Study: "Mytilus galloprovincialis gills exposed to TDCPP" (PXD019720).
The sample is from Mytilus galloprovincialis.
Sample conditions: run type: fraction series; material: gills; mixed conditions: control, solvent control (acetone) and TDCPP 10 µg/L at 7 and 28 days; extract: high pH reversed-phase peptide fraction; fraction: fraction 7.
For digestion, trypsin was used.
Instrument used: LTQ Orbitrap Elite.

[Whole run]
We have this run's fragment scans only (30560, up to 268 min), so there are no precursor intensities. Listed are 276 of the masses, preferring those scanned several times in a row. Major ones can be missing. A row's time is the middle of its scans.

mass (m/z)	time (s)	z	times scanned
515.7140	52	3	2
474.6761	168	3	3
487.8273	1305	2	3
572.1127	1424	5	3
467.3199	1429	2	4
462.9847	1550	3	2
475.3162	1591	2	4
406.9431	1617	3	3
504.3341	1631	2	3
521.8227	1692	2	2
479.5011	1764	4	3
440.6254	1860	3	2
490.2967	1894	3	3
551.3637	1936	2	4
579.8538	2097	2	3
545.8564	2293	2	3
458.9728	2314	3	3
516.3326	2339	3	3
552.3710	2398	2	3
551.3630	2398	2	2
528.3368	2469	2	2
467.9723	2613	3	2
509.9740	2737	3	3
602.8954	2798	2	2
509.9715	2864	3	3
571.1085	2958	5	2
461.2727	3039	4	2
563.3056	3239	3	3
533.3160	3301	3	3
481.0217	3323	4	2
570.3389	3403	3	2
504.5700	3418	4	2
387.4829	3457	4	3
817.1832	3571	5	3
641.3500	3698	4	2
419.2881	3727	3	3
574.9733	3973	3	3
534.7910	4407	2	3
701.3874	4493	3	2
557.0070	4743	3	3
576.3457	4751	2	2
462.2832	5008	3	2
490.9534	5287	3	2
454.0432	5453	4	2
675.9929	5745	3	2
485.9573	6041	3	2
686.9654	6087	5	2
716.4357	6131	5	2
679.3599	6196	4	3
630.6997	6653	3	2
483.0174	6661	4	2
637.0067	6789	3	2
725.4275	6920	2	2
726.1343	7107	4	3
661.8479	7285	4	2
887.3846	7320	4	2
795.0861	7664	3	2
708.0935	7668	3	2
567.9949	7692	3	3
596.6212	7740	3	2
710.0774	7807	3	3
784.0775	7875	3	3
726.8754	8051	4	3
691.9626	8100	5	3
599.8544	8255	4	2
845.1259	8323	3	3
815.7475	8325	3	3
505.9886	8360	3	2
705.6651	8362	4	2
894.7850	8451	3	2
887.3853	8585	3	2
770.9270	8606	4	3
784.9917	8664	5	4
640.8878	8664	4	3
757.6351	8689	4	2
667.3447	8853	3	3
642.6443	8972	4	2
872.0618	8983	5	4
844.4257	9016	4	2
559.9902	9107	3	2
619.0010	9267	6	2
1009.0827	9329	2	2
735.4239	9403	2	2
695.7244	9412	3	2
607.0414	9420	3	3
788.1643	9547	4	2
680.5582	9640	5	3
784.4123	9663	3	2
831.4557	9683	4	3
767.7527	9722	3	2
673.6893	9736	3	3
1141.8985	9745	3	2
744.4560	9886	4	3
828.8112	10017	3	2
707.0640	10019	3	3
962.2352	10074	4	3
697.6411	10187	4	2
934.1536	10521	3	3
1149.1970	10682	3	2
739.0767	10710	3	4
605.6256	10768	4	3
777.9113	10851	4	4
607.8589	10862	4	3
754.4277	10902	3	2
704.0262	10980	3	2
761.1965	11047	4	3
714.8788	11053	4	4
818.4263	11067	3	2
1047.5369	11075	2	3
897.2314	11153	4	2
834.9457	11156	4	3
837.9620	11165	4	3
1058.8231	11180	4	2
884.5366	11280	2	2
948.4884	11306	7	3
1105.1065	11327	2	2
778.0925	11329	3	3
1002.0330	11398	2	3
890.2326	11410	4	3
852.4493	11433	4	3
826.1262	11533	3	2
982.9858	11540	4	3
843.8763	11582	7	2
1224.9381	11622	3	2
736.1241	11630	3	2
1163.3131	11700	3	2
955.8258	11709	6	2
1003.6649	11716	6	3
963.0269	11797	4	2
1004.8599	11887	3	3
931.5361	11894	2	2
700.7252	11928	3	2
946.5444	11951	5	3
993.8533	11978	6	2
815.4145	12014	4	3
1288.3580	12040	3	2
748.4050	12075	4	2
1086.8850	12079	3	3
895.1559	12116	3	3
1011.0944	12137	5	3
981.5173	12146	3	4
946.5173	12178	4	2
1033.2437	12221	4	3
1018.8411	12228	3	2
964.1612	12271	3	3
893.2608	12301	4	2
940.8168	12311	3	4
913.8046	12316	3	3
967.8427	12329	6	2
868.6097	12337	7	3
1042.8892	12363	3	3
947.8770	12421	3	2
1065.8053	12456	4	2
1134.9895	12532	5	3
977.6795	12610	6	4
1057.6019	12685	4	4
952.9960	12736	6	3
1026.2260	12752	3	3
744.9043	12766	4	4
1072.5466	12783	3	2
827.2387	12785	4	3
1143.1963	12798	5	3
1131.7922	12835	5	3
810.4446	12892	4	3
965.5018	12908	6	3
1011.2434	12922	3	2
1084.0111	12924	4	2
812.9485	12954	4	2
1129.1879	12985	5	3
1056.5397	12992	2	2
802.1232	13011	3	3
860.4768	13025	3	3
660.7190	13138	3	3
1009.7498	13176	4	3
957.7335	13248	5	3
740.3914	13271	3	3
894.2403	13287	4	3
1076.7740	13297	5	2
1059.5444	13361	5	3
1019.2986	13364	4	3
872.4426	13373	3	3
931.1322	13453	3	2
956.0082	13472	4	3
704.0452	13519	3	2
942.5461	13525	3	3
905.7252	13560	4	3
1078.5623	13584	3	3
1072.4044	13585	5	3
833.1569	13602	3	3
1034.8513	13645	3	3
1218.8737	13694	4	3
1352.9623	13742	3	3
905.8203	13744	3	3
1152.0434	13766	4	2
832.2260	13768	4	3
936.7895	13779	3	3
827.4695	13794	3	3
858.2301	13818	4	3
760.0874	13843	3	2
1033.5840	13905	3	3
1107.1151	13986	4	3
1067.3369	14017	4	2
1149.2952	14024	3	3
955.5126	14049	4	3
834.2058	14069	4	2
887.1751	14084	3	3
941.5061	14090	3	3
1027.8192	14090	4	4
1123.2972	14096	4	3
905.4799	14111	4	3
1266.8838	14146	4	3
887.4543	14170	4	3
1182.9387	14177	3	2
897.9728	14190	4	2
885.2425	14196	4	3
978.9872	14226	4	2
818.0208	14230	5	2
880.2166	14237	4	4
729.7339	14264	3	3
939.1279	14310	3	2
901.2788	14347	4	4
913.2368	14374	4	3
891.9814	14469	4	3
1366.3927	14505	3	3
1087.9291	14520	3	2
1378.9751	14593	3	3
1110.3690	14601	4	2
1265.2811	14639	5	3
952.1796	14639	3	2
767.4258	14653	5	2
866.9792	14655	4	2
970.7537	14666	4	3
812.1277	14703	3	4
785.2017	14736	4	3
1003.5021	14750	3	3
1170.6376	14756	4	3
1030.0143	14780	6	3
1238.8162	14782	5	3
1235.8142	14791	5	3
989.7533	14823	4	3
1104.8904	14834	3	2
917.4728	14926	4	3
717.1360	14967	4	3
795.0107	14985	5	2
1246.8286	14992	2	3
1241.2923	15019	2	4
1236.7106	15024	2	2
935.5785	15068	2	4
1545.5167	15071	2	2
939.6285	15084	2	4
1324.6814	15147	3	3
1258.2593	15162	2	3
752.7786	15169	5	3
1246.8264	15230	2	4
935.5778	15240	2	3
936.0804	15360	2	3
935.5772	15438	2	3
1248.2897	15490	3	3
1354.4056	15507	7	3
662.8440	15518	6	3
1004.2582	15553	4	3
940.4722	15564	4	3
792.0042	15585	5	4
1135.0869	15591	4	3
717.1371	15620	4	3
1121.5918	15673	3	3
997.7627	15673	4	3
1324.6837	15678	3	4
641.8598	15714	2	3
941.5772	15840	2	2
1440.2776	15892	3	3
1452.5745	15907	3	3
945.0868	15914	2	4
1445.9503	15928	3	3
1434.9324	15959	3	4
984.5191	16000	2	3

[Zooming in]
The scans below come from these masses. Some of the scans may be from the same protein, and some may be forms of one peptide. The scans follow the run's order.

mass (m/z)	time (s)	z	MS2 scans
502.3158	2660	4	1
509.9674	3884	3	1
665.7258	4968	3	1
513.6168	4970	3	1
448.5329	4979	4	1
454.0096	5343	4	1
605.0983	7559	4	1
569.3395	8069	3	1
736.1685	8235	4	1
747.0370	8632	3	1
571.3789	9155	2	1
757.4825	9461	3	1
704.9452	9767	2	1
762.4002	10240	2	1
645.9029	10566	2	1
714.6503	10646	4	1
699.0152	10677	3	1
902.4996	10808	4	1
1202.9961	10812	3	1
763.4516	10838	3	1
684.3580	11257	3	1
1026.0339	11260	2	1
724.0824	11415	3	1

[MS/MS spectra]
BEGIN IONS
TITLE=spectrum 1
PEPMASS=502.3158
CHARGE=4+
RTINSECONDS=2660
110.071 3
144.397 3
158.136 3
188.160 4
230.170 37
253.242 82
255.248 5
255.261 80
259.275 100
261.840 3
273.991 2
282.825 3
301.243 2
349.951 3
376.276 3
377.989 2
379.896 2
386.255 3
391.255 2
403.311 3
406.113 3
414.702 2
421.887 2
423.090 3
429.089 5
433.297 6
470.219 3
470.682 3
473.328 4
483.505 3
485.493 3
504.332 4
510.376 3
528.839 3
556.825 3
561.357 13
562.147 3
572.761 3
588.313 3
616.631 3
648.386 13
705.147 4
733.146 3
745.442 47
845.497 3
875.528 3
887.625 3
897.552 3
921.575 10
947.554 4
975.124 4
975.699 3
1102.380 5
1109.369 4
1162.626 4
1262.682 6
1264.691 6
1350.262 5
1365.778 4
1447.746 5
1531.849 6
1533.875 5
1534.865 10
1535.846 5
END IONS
Peaks accounted for: 376.276: y1, 433.297: y2, 504.332: y3, 561.357: y4, 648.386: y5, 745.442: y6, 230.170: whole tag
Leading candidate: (+229.16)-K(+229.16)TESK(+229.16)PSGAGK(+229.16) (prob. 0.90)

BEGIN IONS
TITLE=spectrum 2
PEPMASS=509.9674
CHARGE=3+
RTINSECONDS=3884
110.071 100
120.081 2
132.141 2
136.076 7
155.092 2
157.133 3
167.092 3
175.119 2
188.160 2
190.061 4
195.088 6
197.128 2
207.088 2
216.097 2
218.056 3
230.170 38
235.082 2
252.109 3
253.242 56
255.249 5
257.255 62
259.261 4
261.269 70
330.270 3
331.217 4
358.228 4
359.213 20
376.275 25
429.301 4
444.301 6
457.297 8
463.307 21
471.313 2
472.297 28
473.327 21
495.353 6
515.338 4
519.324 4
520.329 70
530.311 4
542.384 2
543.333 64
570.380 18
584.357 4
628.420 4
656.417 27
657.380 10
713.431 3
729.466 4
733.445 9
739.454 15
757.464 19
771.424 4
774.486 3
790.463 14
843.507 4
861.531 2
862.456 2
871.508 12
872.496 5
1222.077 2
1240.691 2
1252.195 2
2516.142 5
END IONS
Peaks accounted for: 376.275: y1, 463.307: y2, 520.329: y3, 771.424: y5, 359.213: b1, 472.297: b2, 543.333: b3, 656.417: b4, 757.464: b5, 871.508: b6, 739.454: b5-H2O, 331.217: a1, 444.301: a2, 515.338: a3, 628.420: a4, 729.466: a5, 843.507: a6, 167.092: internal HG-CO, 195.088: internal HG, 216.097: internal TN, 252.109: internal NH, 110.071: imm(H), 230.170: whole tag
Leading candidate: (+229.16)-EIALTNHGSK(+229.16) (prob. 0.99)

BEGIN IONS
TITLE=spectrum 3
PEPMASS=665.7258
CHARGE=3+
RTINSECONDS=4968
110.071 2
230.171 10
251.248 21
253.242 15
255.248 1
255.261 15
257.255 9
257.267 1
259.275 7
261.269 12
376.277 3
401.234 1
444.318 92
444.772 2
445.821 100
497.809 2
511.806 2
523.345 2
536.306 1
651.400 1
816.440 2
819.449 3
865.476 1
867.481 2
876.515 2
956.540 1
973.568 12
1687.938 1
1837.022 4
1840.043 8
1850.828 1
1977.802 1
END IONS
Peaks accounted for: 376.277: y1, 523.345: y2, 651.400: y3, 876.515: y5, 973.568: y6, 401.234: b2, 511.806: b5(2+), 956.540: y6-NH3, 536.306: a3, 230.171: whole tag
Leading candidate: (+229.16)-GNYTK(+229.16)PPQQFK(+229.16) (prob. 0.90)

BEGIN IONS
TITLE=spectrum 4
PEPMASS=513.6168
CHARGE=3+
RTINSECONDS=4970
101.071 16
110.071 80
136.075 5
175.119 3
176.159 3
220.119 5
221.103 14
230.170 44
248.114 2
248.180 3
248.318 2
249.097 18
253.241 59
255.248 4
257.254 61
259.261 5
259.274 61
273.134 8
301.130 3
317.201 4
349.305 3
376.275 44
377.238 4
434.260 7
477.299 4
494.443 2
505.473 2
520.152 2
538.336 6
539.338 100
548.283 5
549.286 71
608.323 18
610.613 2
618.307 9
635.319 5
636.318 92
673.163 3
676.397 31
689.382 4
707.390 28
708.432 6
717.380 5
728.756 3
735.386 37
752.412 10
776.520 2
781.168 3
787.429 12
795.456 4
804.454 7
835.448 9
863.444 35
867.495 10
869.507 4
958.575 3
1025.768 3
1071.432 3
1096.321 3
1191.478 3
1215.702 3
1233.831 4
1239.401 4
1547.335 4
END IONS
Peaks accounted for: 376.275: y1, 539.338: y2, 676.397: y3, 804.454: y4, 377.238: b1, 434.260: b2, 549.286: b3, 636.318: b4, 735.386: b5, 863.444: b6, 787.429: y4-NH3, 618.307: b4-H2O, 717.380: b5-H2O, 608.323: a4, 707.390: a5, 835.448: a6, 273.134: internal HY-CO, 301.130: internal HY, 101.071: imm(Q), 110.071: imm(H), 136.075: imm(Y), 230.170: whole tag
Leading candidate: (+229.16)-FGDSVQHYK(+229.16) (prob. 0.99)

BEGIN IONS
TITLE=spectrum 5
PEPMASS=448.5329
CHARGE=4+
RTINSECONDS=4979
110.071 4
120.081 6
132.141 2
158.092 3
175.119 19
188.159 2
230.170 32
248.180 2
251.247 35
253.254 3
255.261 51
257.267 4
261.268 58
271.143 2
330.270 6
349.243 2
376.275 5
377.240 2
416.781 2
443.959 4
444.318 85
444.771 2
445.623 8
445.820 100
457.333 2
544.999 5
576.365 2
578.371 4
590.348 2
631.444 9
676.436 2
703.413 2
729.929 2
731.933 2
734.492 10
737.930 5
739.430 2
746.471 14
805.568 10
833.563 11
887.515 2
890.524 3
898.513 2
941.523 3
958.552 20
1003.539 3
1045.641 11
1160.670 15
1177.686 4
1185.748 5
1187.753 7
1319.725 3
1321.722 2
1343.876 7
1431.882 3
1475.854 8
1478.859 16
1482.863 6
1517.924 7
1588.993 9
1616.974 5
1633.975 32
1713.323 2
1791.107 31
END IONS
Peaks accounted for: 175.119: y1, 631.444: y3, 746.471: y4, 958.552: y6, 377.240: b1, 734.492: b2, 833.563: b3, 1045.641: b5, 1160.670: b6, 1517.924: b7, 158.092: y1-NH3, 941.523: y6-NH3, 349.243: a1, 805.568: a3, 1791.107: parent, 120.081: imm(F), 230.170: whole tag
Leading candidate: (+229.16)-FK(+229.16)VPDDK(+229.16)VR (prob. 0.99)

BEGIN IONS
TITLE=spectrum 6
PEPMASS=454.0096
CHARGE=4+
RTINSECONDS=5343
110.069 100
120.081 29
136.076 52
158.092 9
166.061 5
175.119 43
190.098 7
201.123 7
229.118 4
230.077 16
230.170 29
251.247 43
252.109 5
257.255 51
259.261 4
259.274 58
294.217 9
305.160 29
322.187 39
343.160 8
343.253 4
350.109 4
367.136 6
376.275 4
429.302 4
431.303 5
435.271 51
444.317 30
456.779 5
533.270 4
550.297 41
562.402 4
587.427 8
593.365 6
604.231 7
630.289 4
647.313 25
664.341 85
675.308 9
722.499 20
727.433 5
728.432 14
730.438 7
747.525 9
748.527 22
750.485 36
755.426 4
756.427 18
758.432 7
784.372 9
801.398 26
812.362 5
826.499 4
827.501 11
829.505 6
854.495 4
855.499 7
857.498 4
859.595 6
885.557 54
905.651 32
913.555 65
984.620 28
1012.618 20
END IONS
Peaks accounted for: 175.119: y1, 322.187: y2, 435.271: y3, 550.297: y4, 664.341: y5, 801.398: y6, 587.427: b1, 294.217: b1(2+), 750.485: b2, 913.555: b3, 1012.618: b4, 158.092: y1-NH3, 305.160: y2-NH3, 533.270: y4-NH3, 647.313: y5-NH3, 784.372: y6-NH3, 722.499: a2, 885.557: a3, 984.620: a4, 201.123: internal DI-CO, 229.118: internal DI, 230.077: internal ND, 252.109: internal HN, 343.160: internal NDI, 367.136: internal HND, 120.081: imm(F), 136.076: imm(Y), 230.170: whole tag
Leading candidate: (+229.16)-K(+229.16)YYVHNDIFR (prob. 0.99)

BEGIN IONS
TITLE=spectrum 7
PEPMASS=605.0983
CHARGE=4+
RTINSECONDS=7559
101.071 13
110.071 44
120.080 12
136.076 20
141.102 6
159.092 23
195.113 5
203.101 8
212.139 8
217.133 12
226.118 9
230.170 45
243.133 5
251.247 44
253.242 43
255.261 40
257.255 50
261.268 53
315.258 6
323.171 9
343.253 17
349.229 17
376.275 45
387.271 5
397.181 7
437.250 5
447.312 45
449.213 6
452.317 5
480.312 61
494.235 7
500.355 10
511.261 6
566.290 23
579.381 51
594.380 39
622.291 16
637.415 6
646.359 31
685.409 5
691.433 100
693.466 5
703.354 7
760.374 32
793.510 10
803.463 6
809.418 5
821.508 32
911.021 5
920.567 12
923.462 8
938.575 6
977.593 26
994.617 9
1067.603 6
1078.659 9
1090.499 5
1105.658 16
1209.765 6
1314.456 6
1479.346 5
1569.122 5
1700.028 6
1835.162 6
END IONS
Peaks accounted for: 376.275: y1, 447.312: y2, 594.380: y3, 691.433: y4, 343.253: b1, 480.312: b2, 579.381: b3, 821.508: b5, 920.567: b6, 977.593: b7, 1105.658: b8, 315.258: a1, 452.317: a2, 793.510: a5, 195.113: internal PP, 226.118: internal QP, 243.133: internal IE, 323.171: internal QPP, 397.181: internal PQGN, 494.235: internal PPQGN, 622.291: internal PPQGNQ, 101.071: imm(Q), 110.071: imm(H), 120.080: imm(F), 230.170: whole tag
Leading candidate: (+229.16)-LHVIEVGQPPQGNQPFAK(+229.16) (prob. 0.99)
Apparently also in the isolation window: (+229.16)-ILGSK(+229.16)EEIGSWGHEYVR (4+, m/z 605.33): 437.250: y3, 566.290: y4, 703.354: y5, 760.374: y6, 1090.499: y9

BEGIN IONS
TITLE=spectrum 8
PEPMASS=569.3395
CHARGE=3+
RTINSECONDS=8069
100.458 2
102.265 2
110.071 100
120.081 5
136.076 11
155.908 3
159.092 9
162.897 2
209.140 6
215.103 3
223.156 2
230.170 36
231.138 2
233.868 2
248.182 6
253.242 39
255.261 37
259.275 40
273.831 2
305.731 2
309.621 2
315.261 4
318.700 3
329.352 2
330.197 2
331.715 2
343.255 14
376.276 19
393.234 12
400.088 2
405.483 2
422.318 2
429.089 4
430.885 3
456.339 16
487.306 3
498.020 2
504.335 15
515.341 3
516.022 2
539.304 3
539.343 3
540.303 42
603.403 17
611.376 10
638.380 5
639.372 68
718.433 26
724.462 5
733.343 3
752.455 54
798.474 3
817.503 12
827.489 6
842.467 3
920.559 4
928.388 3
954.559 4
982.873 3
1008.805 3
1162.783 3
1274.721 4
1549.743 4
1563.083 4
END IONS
Peaks accounted for: 376.276: y1, 504.335: y2, 603.403: y3, 718.433: y4, 817.503: y5, 954.559: y6, 393.234: b1, 540.303: b2, 639.372: b3, 752.455: b4, 487.306: y2-NH3, 611.376: a3, 724.462: a4, 215.103: internal VD, 110.071: imm(H), 120.081: imm(F), 136.076: imm(Y), 230.170: whole tag
Leading candidate: (+229.16)-YFVLHVDVQK(+229.16) (prob. 0.99)

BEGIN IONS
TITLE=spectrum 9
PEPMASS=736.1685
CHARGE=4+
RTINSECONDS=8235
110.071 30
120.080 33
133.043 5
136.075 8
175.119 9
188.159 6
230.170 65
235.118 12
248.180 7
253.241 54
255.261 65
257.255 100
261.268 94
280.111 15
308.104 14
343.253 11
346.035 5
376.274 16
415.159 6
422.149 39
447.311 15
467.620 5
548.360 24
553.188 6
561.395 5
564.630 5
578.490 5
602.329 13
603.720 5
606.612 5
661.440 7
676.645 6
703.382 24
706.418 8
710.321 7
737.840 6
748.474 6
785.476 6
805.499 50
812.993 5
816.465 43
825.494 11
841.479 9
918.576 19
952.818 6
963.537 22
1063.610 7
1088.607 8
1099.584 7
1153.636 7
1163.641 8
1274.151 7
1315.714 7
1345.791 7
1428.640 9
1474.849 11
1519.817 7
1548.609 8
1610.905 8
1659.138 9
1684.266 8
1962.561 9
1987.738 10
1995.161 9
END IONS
Peaks accounted for: 376.274: y1, 1610.905: y13, 1063.610: y18(2+), 343.253: b1, 602.329: b4, 703.382: b5, 816.465: b6, 963.537: b7, 1163.641: b9, 785.476: y5-NH3, 110.071: imm(H), 120.080: imm(F), 230.170: whole tag
Leading candidate: (+229.16)-ISGDTIFVTAPHEATSGIIGVNRK(+229.16) (prob. 0.90)

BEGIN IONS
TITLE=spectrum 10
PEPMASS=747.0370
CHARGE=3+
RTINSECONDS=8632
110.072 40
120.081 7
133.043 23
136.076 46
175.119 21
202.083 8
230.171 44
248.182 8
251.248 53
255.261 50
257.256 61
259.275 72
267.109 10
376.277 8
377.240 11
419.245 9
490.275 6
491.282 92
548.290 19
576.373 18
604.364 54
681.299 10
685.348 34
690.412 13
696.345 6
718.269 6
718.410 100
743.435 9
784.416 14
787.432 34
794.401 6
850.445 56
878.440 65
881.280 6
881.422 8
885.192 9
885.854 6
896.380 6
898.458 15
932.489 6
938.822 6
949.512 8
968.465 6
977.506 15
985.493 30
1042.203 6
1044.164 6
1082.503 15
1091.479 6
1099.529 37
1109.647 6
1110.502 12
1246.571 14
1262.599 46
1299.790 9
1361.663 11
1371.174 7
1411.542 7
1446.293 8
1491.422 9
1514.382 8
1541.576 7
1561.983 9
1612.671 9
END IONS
Peaks accounted for: 175.119: y1, 419.245: y3, 548.290: y4, 685.348: y5, 784.416: y6, 898.458: y7, 985.493: y8, 1099.529: y9, 1262.599: y10, 1361.663: y11, 377.240: b1, 491.282: b2, 604.364: b3, 718.410: b4, 878.440: b5, 977.506: b6, 968.465: y8-NH3, 1082.503: y9-NH3, 576.373: a3, 690.412: a4, 850.445: a5, 949.512: a6, 202.083: internal NS, 267.109: internal HE, 110.072: imm(H), 120.081: imm(F), 133.043: imm(C(cam)), 136.076: imm(Y), 230.171: whole tag
Leading candidate: (+229.16)-FNLNC(+57.02)VYNSNVHELMR (prob. 0.99)

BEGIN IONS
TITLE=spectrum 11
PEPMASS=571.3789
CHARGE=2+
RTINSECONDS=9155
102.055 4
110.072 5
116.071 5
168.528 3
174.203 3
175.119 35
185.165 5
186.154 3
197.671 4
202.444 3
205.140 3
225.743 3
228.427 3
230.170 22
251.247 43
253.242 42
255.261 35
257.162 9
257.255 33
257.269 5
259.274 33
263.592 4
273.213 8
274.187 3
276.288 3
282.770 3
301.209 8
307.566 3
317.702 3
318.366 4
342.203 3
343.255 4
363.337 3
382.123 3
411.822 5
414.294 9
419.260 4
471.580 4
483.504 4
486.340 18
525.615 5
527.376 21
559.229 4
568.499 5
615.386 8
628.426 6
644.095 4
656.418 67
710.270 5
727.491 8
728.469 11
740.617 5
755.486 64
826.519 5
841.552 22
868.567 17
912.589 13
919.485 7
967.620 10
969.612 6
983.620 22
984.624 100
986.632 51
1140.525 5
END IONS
Peaks accounted for: 175.119: y1, 274.187: y2, 486.340: y4, 615.386: y5, 728.469: y6, 841.552: y7, 301.209: b1, 414.294: b2, 527.376: b3, 656.418: b4, 755.486: b5, 868.567: b6, 257.162: y2-NH3, 273.213: a1, 628.426: a4, 727.491: a5, 342.203: internal LEV, 102.055: imm(E), 230.170: whole tag
Leading candidate: (+229.16)-ALLEVIVR (prob. 0.99)

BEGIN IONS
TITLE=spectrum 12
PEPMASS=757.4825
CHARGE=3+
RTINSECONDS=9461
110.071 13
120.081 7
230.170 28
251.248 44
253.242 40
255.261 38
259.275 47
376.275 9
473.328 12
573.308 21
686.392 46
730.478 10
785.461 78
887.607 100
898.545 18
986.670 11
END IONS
Peaks accounted for: 376.275: y1, 887.607: y4, 986.670: y5, 573.308: b3, 686.392: b4, 785.461: b5, 898.545: b6, 230.170: whole tag
Leading candidate: (+229.16)-EVDIVITTALVPGK(+229.16)K(+229.16) (prob. 0.99)

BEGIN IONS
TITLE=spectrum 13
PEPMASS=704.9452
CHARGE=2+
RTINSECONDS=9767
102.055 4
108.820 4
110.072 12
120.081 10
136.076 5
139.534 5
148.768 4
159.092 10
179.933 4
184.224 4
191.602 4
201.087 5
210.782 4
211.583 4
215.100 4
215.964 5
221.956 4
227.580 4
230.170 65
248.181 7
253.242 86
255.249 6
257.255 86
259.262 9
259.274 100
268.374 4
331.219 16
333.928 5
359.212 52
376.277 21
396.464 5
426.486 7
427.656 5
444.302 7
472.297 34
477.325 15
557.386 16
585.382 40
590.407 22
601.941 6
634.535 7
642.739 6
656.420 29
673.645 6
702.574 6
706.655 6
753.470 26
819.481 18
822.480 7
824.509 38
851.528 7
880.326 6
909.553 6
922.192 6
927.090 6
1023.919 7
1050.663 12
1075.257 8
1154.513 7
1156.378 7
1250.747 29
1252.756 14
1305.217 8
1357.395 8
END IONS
Peaks accounted for: 376.277: y1, 477.325: y2, 590.407: y3, 753.470: y4, 824.509: y5, 1050.663: y7, 359.212: b1, 472.297: b2, 585.382: b3, 656.420: b4, 819.481: b5, 331.219: a1, 444.302: a2, 557.386: a3, 102.055: imm(E), 136.076: imm(Y), 230.170: whole tag
Leading candidate: (+229.16)-ELIAYLTK(+229.16) (prob. 0.99)

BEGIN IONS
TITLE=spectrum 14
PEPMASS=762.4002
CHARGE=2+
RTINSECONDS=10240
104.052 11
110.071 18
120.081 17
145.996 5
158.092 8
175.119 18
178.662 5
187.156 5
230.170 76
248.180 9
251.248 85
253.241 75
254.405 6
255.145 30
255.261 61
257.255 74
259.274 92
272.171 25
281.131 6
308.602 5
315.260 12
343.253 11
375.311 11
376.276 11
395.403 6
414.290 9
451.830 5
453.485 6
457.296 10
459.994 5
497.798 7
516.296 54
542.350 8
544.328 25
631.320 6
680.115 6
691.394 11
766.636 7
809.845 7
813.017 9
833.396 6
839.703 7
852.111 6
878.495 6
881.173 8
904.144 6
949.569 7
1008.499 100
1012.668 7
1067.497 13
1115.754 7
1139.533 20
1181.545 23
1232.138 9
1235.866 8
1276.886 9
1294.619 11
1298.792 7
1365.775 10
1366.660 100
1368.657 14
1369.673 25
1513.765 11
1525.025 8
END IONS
Peaks accounted for: 175.119: y1, 272.171: y2, 516.296: y4, 631.320: y5, 833.396: y7, 1067.497: y9, 1181.545: y10, 343.253: b1, 457.296: b2, 544.328: b3, 691.394: b4, 1008.499: b7, 1139.533: b8, 158.092: y1-NH3, 255.145: y2-NH3, 315.260: a1, 104.052: imm(M), 120.081: imm(F), 230.170: whole tag
Leading candidate: (+229.16)-LNSFAMDMIPR (prob. 0.99)

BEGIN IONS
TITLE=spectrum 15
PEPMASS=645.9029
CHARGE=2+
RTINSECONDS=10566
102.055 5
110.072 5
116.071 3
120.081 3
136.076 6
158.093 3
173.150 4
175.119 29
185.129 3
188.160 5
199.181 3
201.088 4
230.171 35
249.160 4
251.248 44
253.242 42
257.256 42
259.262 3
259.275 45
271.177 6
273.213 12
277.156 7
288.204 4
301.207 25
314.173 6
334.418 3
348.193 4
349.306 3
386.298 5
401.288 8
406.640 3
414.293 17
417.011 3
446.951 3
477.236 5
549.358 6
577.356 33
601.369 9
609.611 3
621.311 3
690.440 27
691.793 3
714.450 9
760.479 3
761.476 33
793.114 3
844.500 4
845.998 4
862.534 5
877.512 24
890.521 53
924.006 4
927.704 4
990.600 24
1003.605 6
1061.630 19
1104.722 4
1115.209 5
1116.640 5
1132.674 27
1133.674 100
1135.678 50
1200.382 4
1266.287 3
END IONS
Peaks accounted for: 175.119: y1, 288.204: y2, 401.288: y3, 601.369: y5, 714.450: y6, 877.512: y7, 990.600: y8, 301.207: b1, 414.293: b2, 577.356: b3, 690.440: b4, 761.476: b5, 890.521: b6, 1003.605: b7, 158.093: y1-NH3, 271.177: y2-NH3, 273.213: a1, 386.298: a2, 549.358: a3, 314.173: internal IAE, 348.193: internal YIA, 477.236: internal YIAE, 102.055: imm(E), 136.076: imm(Y), 230.171: whole tag
Leading candidate: (+229.16)-AIYIAELLR (prob. 0.99)

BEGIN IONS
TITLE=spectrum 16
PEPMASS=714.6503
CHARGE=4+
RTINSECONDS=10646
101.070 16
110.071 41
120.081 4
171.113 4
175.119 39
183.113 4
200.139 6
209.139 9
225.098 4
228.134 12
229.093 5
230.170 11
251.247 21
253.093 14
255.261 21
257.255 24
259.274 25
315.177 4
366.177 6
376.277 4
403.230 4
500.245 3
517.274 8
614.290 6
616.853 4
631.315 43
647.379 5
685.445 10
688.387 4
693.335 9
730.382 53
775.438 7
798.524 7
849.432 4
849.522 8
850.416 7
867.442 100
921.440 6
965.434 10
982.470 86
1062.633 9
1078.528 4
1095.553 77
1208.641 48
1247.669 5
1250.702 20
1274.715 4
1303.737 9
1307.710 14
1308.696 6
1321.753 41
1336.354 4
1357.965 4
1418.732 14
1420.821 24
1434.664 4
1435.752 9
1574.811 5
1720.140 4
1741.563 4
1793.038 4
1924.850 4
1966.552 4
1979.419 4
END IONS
Peaks accounted for: 175.119: y1, 403.230: y3, 517.274: y4, 631.315: y5, 730.382: y6, 867.442: y7, 982.470: y8, 1095.553: y9, 1208.641: y10, 1307.710: y11, 1435.752: y12, 849.522: b3, 1062.633: b5, 1250.702: b7, 1321.753: b8, 1420.821: b9, 500.245: y4-NH3, 614.290: y5-NH3, 849.432: y7-H2O, 850.416: y7-NH3, 965.434: y8-NH3, 1078.528: y9-NH3, 1418.732: y12-NH3, 616.853: b7-H2O(2+), 1303.737: b8-H2O, 1274.715: b19-H2O(2+), 171.113: internal AV, 200.139: internal VQ-CO, 225.098: internal DH-CO, 228.134: internal VQ, 229.093: internal NN, 253.093: internal DH, 366.177: internal IDH, 101.070: imm(Q), 110.071: imm(H), 120.081: imm(F), 230.170: whole tag
Leading candidate: (+229.16)-K(+229.16)FDVNTSAVQVLIDHVNNLDR (prob. 0.99)

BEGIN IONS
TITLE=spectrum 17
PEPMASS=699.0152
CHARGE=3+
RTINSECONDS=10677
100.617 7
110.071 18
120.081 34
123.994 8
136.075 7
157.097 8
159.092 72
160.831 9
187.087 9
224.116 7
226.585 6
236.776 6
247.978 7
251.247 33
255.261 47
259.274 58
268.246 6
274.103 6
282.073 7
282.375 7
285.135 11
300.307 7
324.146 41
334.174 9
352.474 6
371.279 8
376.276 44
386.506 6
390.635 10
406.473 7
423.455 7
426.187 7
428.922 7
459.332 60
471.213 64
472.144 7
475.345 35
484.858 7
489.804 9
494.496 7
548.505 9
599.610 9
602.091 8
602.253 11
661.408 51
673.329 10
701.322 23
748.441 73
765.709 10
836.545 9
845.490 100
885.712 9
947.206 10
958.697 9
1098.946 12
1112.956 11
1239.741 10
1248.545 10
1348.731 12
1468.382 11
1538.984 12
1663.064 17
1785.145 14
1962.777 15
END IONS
Peaks accounted for: 376.276: y1, 475.345: y2, 661.408: y4, 748.441: y5, 845.490: y6, 324.146: b2, 471.213: b3, 602.253: b4, 701.322: b5, 673.329: a5, 274.103: internal SGE, 285.135: internal HF, 334.174: internal VFS, 110.071: imm(H), 120.081: imm(F), 159.092: imm(W)
Leading candidate: WHFMVFSWEPSGEVK(+229.16) (prob. 0.99)

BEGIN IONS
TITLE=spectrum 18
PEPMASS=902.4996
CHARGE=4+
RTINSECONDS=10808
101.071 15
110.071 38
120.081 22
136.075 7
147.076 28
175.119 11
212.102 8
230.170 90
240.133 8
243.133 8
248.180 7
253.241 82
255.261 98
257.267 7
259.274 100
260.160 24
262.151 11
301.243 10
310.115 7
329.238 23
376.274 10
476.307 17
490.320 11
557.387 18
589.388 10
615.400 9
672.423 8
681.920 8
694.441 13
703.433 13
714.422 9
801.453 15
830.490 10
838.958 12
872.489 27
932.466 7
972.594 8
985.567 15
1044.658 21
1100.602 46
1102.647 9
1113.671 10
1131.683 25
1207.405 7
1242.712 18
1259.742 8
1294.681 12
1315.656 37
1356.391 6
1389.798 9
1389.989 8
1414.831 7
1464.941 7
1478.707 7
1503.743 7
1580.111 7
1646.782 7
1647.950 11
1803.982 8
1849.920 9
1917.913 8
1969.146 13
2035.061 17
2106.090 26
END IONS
Peaks accounted for: 147.076: y1, 260.160: y2, 1044.658: y8, 1131.683: y9, 1259.742: y10, 329.238: b1, 476.307: b2, 589.388: b3, 703.433: b4, 838.958: b12(2+), 2035.061: b15, 2106.090: b16, 243.133: y2-NH3, 1113.671: y9-H2O, 1242.712: y10-NH3, 301.243: a1, 1803.982: parent(2+), 615.400: internal SGK(+229.16)L, 101.071: imm(Q), 120.081: imm(F), 230.170: whole tag
Leading candidate: (+229.16)-VFINGK(+229.16)C(+57.02)IGGGDETQALEQSGK(+229.16)LSGLLQ (prob. 0.90)

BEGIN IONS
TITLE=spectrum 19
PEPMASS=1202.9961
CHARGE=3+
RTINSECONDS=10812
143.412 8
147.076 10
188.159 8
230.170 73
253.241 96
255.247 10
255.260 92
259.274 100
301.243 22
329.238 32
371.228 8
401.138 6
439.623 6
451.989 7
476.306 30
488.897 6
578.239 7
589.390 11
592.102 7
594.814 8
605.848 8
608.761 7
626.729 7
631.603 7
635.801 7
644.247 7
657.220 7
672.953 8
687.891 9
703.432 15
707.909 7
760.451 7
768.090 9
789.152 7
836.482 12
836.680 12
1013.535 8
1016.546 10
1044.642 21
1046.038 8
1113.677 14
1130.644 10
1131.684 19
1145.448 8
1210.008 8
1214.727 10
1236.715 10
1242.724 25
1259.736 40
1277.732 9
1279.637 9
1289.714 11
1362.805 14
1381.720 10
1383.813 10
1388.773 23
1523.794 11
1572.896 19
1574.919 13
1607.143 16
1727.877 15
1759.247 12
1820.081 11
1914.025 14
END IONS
The same neutral mass as scan 18, at another charge and at about the same time. Shared peaks include scan 18's b1, b2, b3, b4, y1, y8, y9 and y10.
Peaks accounted for: 147.076: y1, 1044.642: y8, 1131.684: y9, 1259.736: y10, 1388.773: y11, 1572.896: y13, 329.238: b1, 476.306: b2, 589.390: b3, 703.432: b4, 760.451: b5, 1277.732: b7, 1113.677: y9-H2O, 1242.724: y10-NH3, 1914.025: y16-NH3, 301.243: a1, 371.228: internal LSGL, 230.170: whole tag
Leading candidate: (+229.16)-VFINGK(+229.16)C(+57.02)IGGGDETQALEQSGK(+229.16)LSGLLQ (prob. 0.90)

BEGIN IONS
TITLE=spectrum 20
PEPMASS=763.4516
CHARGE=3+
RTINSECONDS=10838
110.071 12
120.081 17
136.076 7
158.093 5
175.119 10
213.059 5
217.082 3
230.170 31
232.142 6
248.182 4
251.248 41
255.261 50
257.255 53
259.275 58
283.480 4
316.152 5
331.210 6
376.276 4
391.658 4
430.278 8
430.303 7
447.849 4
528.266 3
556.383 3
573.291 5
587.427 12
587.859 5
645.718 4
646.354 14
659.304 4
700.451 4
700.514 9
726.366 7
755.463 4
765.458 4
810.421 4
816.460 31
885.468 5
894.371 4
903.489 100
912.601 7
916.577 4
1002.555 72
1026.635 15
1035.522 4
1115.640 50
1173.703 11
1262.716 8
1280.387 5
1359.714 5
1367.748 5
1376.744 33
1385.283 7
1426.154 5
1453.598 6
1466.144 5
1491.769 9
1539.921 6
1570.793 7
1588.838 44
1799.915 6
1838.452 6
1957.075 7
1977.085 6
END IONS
Peaks accounted for: 175.119: y1, 232.142: y2, 331.210: y3, 430.278: y4, 646.354: y6, 816.460: y8, 903.489: y9, 1002.555: y10, 1115.640: y11, 1262.716: y12, 1376.744: y13, 1491.769: y14, 1588.838: y15, 587.427: b1, 700.514: b2, 912.601: b4, 1026.635: b5, 1173.703: b6, 765.458: b10(2+), 158.093: y1-NH3, 885.468: y9-H2O, 1359.714: y13-NH3, 217.082: internal SE, 316.152: internal SEV, 120.081: imm(F), 230.170: whole tag
Leading candidate: (+229.16)-K(+229.16)LPDNFLVSGLSEVVGR (prob. 0.99)

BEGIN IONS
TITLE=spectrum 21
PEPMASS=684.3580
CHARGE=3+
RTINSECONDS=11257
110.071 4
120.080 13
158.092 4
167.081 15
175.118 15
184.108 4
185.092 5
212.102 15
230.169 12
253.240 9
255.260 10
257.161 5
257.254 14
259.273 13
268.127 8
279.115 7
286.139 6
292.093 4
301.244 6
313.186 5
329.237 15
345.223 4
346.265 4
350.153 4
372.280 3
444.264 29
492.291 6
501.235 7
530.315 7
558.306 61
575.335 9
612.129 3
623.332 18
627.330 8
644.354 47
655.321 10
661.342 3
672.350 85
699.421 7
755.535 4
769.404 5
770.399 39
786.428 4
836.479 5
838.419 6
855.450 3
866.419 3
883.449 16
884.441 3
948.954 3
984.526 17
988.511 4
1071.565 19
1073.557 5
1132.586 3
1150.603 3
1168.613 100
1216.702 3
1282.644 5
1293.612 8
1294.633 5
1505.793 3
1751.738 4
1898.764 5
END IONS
Peaks accounted for: 175.118: y1, 345.223: y3, 492.291: y4, 623.332: y5, 770.399: y6, 984.526: y8, 1071.565: y9, 1168.613: y10, 329.237: b1, 444.264: b2, 558.306: b3, 672.350: b4, 769.404: b5, 883.449: b6, 158.092: y1-NH3, 257.161: y2-NH3, 1150.603: y10-H2O, 655.321: b4-NH3, 866.419: b6-NH3, 301.244: a1, 530.315: a3, 644.354: a4, 855.450: a6, 167.081: internal PS-H2O, 184.108: internal NP-CO, 185.092: internal PS, 212.102: internal NP, 268.127: internal PST-H2O, 279.115: internal FM, 286.139: internal PST, 350.153: internal MFA, 120.080: imm(F), 230.169: whole tag
Leading candidate: (+229.16)-VDNNPNPSTLFMFAVR (prob. 0.99)

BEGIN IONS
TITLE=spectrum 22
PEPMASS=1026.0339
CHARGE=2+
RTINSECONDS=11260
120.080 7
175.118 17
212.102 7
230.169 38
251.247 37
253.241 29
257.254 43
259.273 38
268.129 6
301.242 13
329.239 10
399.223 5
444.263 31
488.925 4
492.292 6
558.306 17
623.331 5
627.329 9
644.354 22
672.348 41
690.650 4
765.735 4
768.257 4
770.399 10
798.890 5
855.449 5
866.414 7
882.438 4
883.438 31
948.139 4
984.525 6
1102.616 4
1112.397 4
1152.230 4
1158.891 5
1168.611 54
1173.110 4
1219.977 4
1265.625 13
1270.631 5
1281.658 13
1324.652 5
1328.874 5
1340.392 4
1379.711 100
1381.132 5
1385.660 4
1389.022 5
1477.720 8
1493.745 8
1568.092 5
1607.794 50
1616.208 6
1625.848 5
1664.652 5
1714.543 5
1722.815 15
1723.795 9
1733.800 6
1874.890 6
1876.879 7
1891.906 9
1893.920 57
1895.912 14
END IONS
The same neutral mass as scan 21, in a different charge state and at about the same time. The peaks in common include scan 21's b4, b6, y1, y4, y5, y6, y8 and y10.
Peaks accounted for: 175.118: y1, 492.292: y4, 623.331: y5, 770.399: y6, 984.525: y8, 1168.611: y10, 1379.711: y12, 1493.745: y13, 1607.794: y14, 1722.815: y15, 329.239: b1, 444.263: b2, 558.306: b3, 672.348: b4, 883.438: b6, 1281.658: b10, 1265.625: y11-NH3, 866.414: b6-NH3, 301.242: a1, 644.354: a4, 855.449: a6, 212.102: internal NP, 399.223: internal PSTL, 120.080: imm(F), 230.169: whole tag
Leading candidate: (+229.16)-VDNNPNPSTLFMFAVR (prob. 0.99)

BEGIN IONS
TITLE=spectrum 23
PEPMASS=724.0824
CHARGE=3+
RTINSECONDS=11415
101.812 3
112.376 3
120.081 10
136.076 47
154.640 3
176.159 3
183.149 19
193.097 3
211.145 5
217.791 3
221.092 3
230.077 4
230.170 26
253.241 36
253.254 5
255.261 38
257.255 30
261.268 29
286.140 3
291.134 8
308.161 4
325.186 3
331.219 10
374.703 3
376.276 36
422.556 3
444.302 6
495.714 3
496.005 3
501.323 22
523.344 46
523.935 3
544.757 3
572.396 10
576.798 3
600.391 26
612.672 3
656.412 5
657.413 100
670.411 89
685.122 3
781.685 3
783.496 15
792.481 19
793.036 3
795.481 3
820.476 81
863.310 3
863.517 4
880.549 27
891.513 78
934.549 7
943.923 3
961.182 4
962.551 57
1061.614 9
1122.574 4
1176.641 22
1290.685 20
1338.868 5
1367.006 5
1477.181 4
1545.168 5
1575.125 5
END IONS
Peaks accounted for: 376.276: y1, 523.344: y2, 670.411: y3, 783.496: y4, 880.549: y5, 331.219: b1, 444.302: b2, 501.323: b3, 600.391: b4, 657.413: b5, 820.476: b6, 891.513: b7, 962.551: b8, 1061.614: b9, 1176.641: b10, 1290.685: b11, 863.517: y5-NH3, 572.396: a4, 792.481: a6, 934.549: a8, 183.149: internal PI-CO, 193.097: internal GY-CO, 211.145: internal PI, 221.092: internal GY, 230.077: internal DN, 286.140: internal AVD, 325.186: internal NPI, 120.081: imm(F), 136.076: imm(Y), 230.170: whole tag
Leading candidate: (+229.16)-TLGVGYAAVDNPIFFK(+229.16) (prob. 0.99)

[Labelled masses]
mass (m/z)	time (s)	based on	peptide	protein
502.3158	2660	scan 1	(+229.16)-K(+229.16)TESK(+229.16)PSGAGK(+229.16)	Uncharacterized protein (A0A8B6CNY4)
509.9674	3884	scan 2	(+229.16)-EIALTNHGSK(+229.16)	Calponin-homology (CH) domain-containing protein (A0A8B6DES3)
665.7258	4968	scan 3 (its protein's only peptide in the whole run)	(+229.16)-GNYTK(+229.16)PPQQFK(+229.16)	Poly [ADP-ribose] polymerase (A0A8B6H6A6) (rests on one peptide)
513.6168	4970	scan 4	(+229.16)-FGDSVQHYK(+229.16)	Growth factor receptor-binding protein 2 (A0A8B6FJI3)
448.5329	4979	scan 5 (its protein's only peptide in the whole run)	(+229.16)-FK(+229.16)VPDDK(+229.16)VR	ADP-ribose pyrophosphatase (A0A8B6BNP6) (rests on one peptide)
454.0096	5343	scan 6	(+229.16)-K(+229.16)YYVHNDIFR	Uncharacterized protein (A0A8B6FME8)
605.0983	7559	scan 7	(+229.16)-LHVIEVGQPPQGNQPFAK(+229.16)	Clathrin heavy chain (A0A8B6GYC9)
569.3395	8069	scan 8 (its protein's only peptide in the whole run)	(+229.16)-YFVLHVDVQK(+229.16)	Arpin (A0A8B6BY90) (rests on one peptide)
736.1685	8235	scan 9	(+229.16)-ISGDTIFVTAPHEATSGIIGVNRK(+229.16)	Clathrin heavy chain (A0A8B6GYC9)
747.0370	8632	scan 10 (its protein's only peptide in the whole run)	(+229.16)-FNLNC(+57.02)VYNSNVHELMR	Nucleolar protein 58 (A0A8B6D557) (rests on one peptide)
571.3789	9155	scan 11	(+229.16)-ALLEVIVR	Calponin-homology (CH) domain-containing protein (A0A8B6DES3)
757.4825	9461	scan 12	(+229.16)-EVDIVITTALVPGK(+229.16)K(+229.16)	NAD(P) transhydrogenase, mitochondrial (A0A8B6HSX3)
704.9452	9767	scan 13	(+229.16)-ELIAYLTK(+229.16)	Transglutaminase-like domain-containing protein (A0A8B6EUR9)
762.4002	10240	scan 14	(+229.16)-LNSFAMDMIPR	NAD(P) transhydrogenase, mitochondrial (A0A8B6HSX3)
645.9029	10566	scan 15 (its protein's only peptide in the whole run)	(+229.16)-AIYIAELLR	Annexin (A0A8B6D3G0) (rests on one peptide)
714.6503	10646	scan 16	(+229.16)-K(+229.16)FDVNTSAVQVLIDHVNNLDR	Clathrin heavy chain (A0A8B6GYC9)
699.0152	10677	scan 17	WHFMVFSWEPSGEVK(+229.16)	Laminin G domain-containing protein (A0A8B6CD52)
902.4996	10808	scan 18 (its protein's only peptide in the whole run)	(+229.16)-VFINGK(+229.16)C(+57.02)IGGGDETQALEQSGK(+229.16)LSGLLQ	Glutaredoxin 3 (A0A8B6F9G8) (rests on one peptide)
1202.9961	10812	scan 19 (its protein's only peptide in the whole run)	(+229.16)-VFINGK(+229.16)C(+57.02)IGGGDETQALEQSGK(+229.16)LSGLLQ	Glutaredoxin 3 (A0A8B6F9G8) (rests on one peptide)
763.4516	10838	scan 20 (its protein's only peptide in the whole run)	(+229.16)-K(+229.16)LPDNFLVSGLSEVVGR	Uncharacterized protein (A0A8B6ELP0) (rests on one peptide)
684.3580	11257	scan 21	(+229.16)-VDNNPNPSTLFMFAVR	Clathrin heavy chain (A0A8B6GYC9)
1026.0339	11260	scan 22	(+229.16)-VDNNPNPSTLFMFAVR	Clathrin heavy chain (A0A8B6GYC9)
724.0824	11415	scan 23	(+229.16)-TLGVGYAAVDNPIFFK(+229.16)	NAD(P) transhydrogenase, mitochondrial (A0A8B6HSX3)

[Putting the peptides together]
- Scans 2 and 11: 2 peptides of Calponin-homology (CH) domain-containing protein (MGAL_10B049291, A0A8B6DES3). These scans cover residues 130-139 and 2571-2578 of its 2784 residues.
- Scans 7, 9, 16, 21 and 22: 4 peptides of Clathrin heavy chain (MGAL_10B026917, A0A8B6GYC9). These scans cover residues 212-227, 234-251, 304-327 and 1080-1100 of its 1681 residues.
- Scans 12, 14 and 23: 3 peptides of NAD(P) transhydrogenase, mitochondrial (MGAL_10B079845, A0A8B6HSX3). These scans cover residues 161-171, 302-316 and 1025-1040 of its 1068 residues.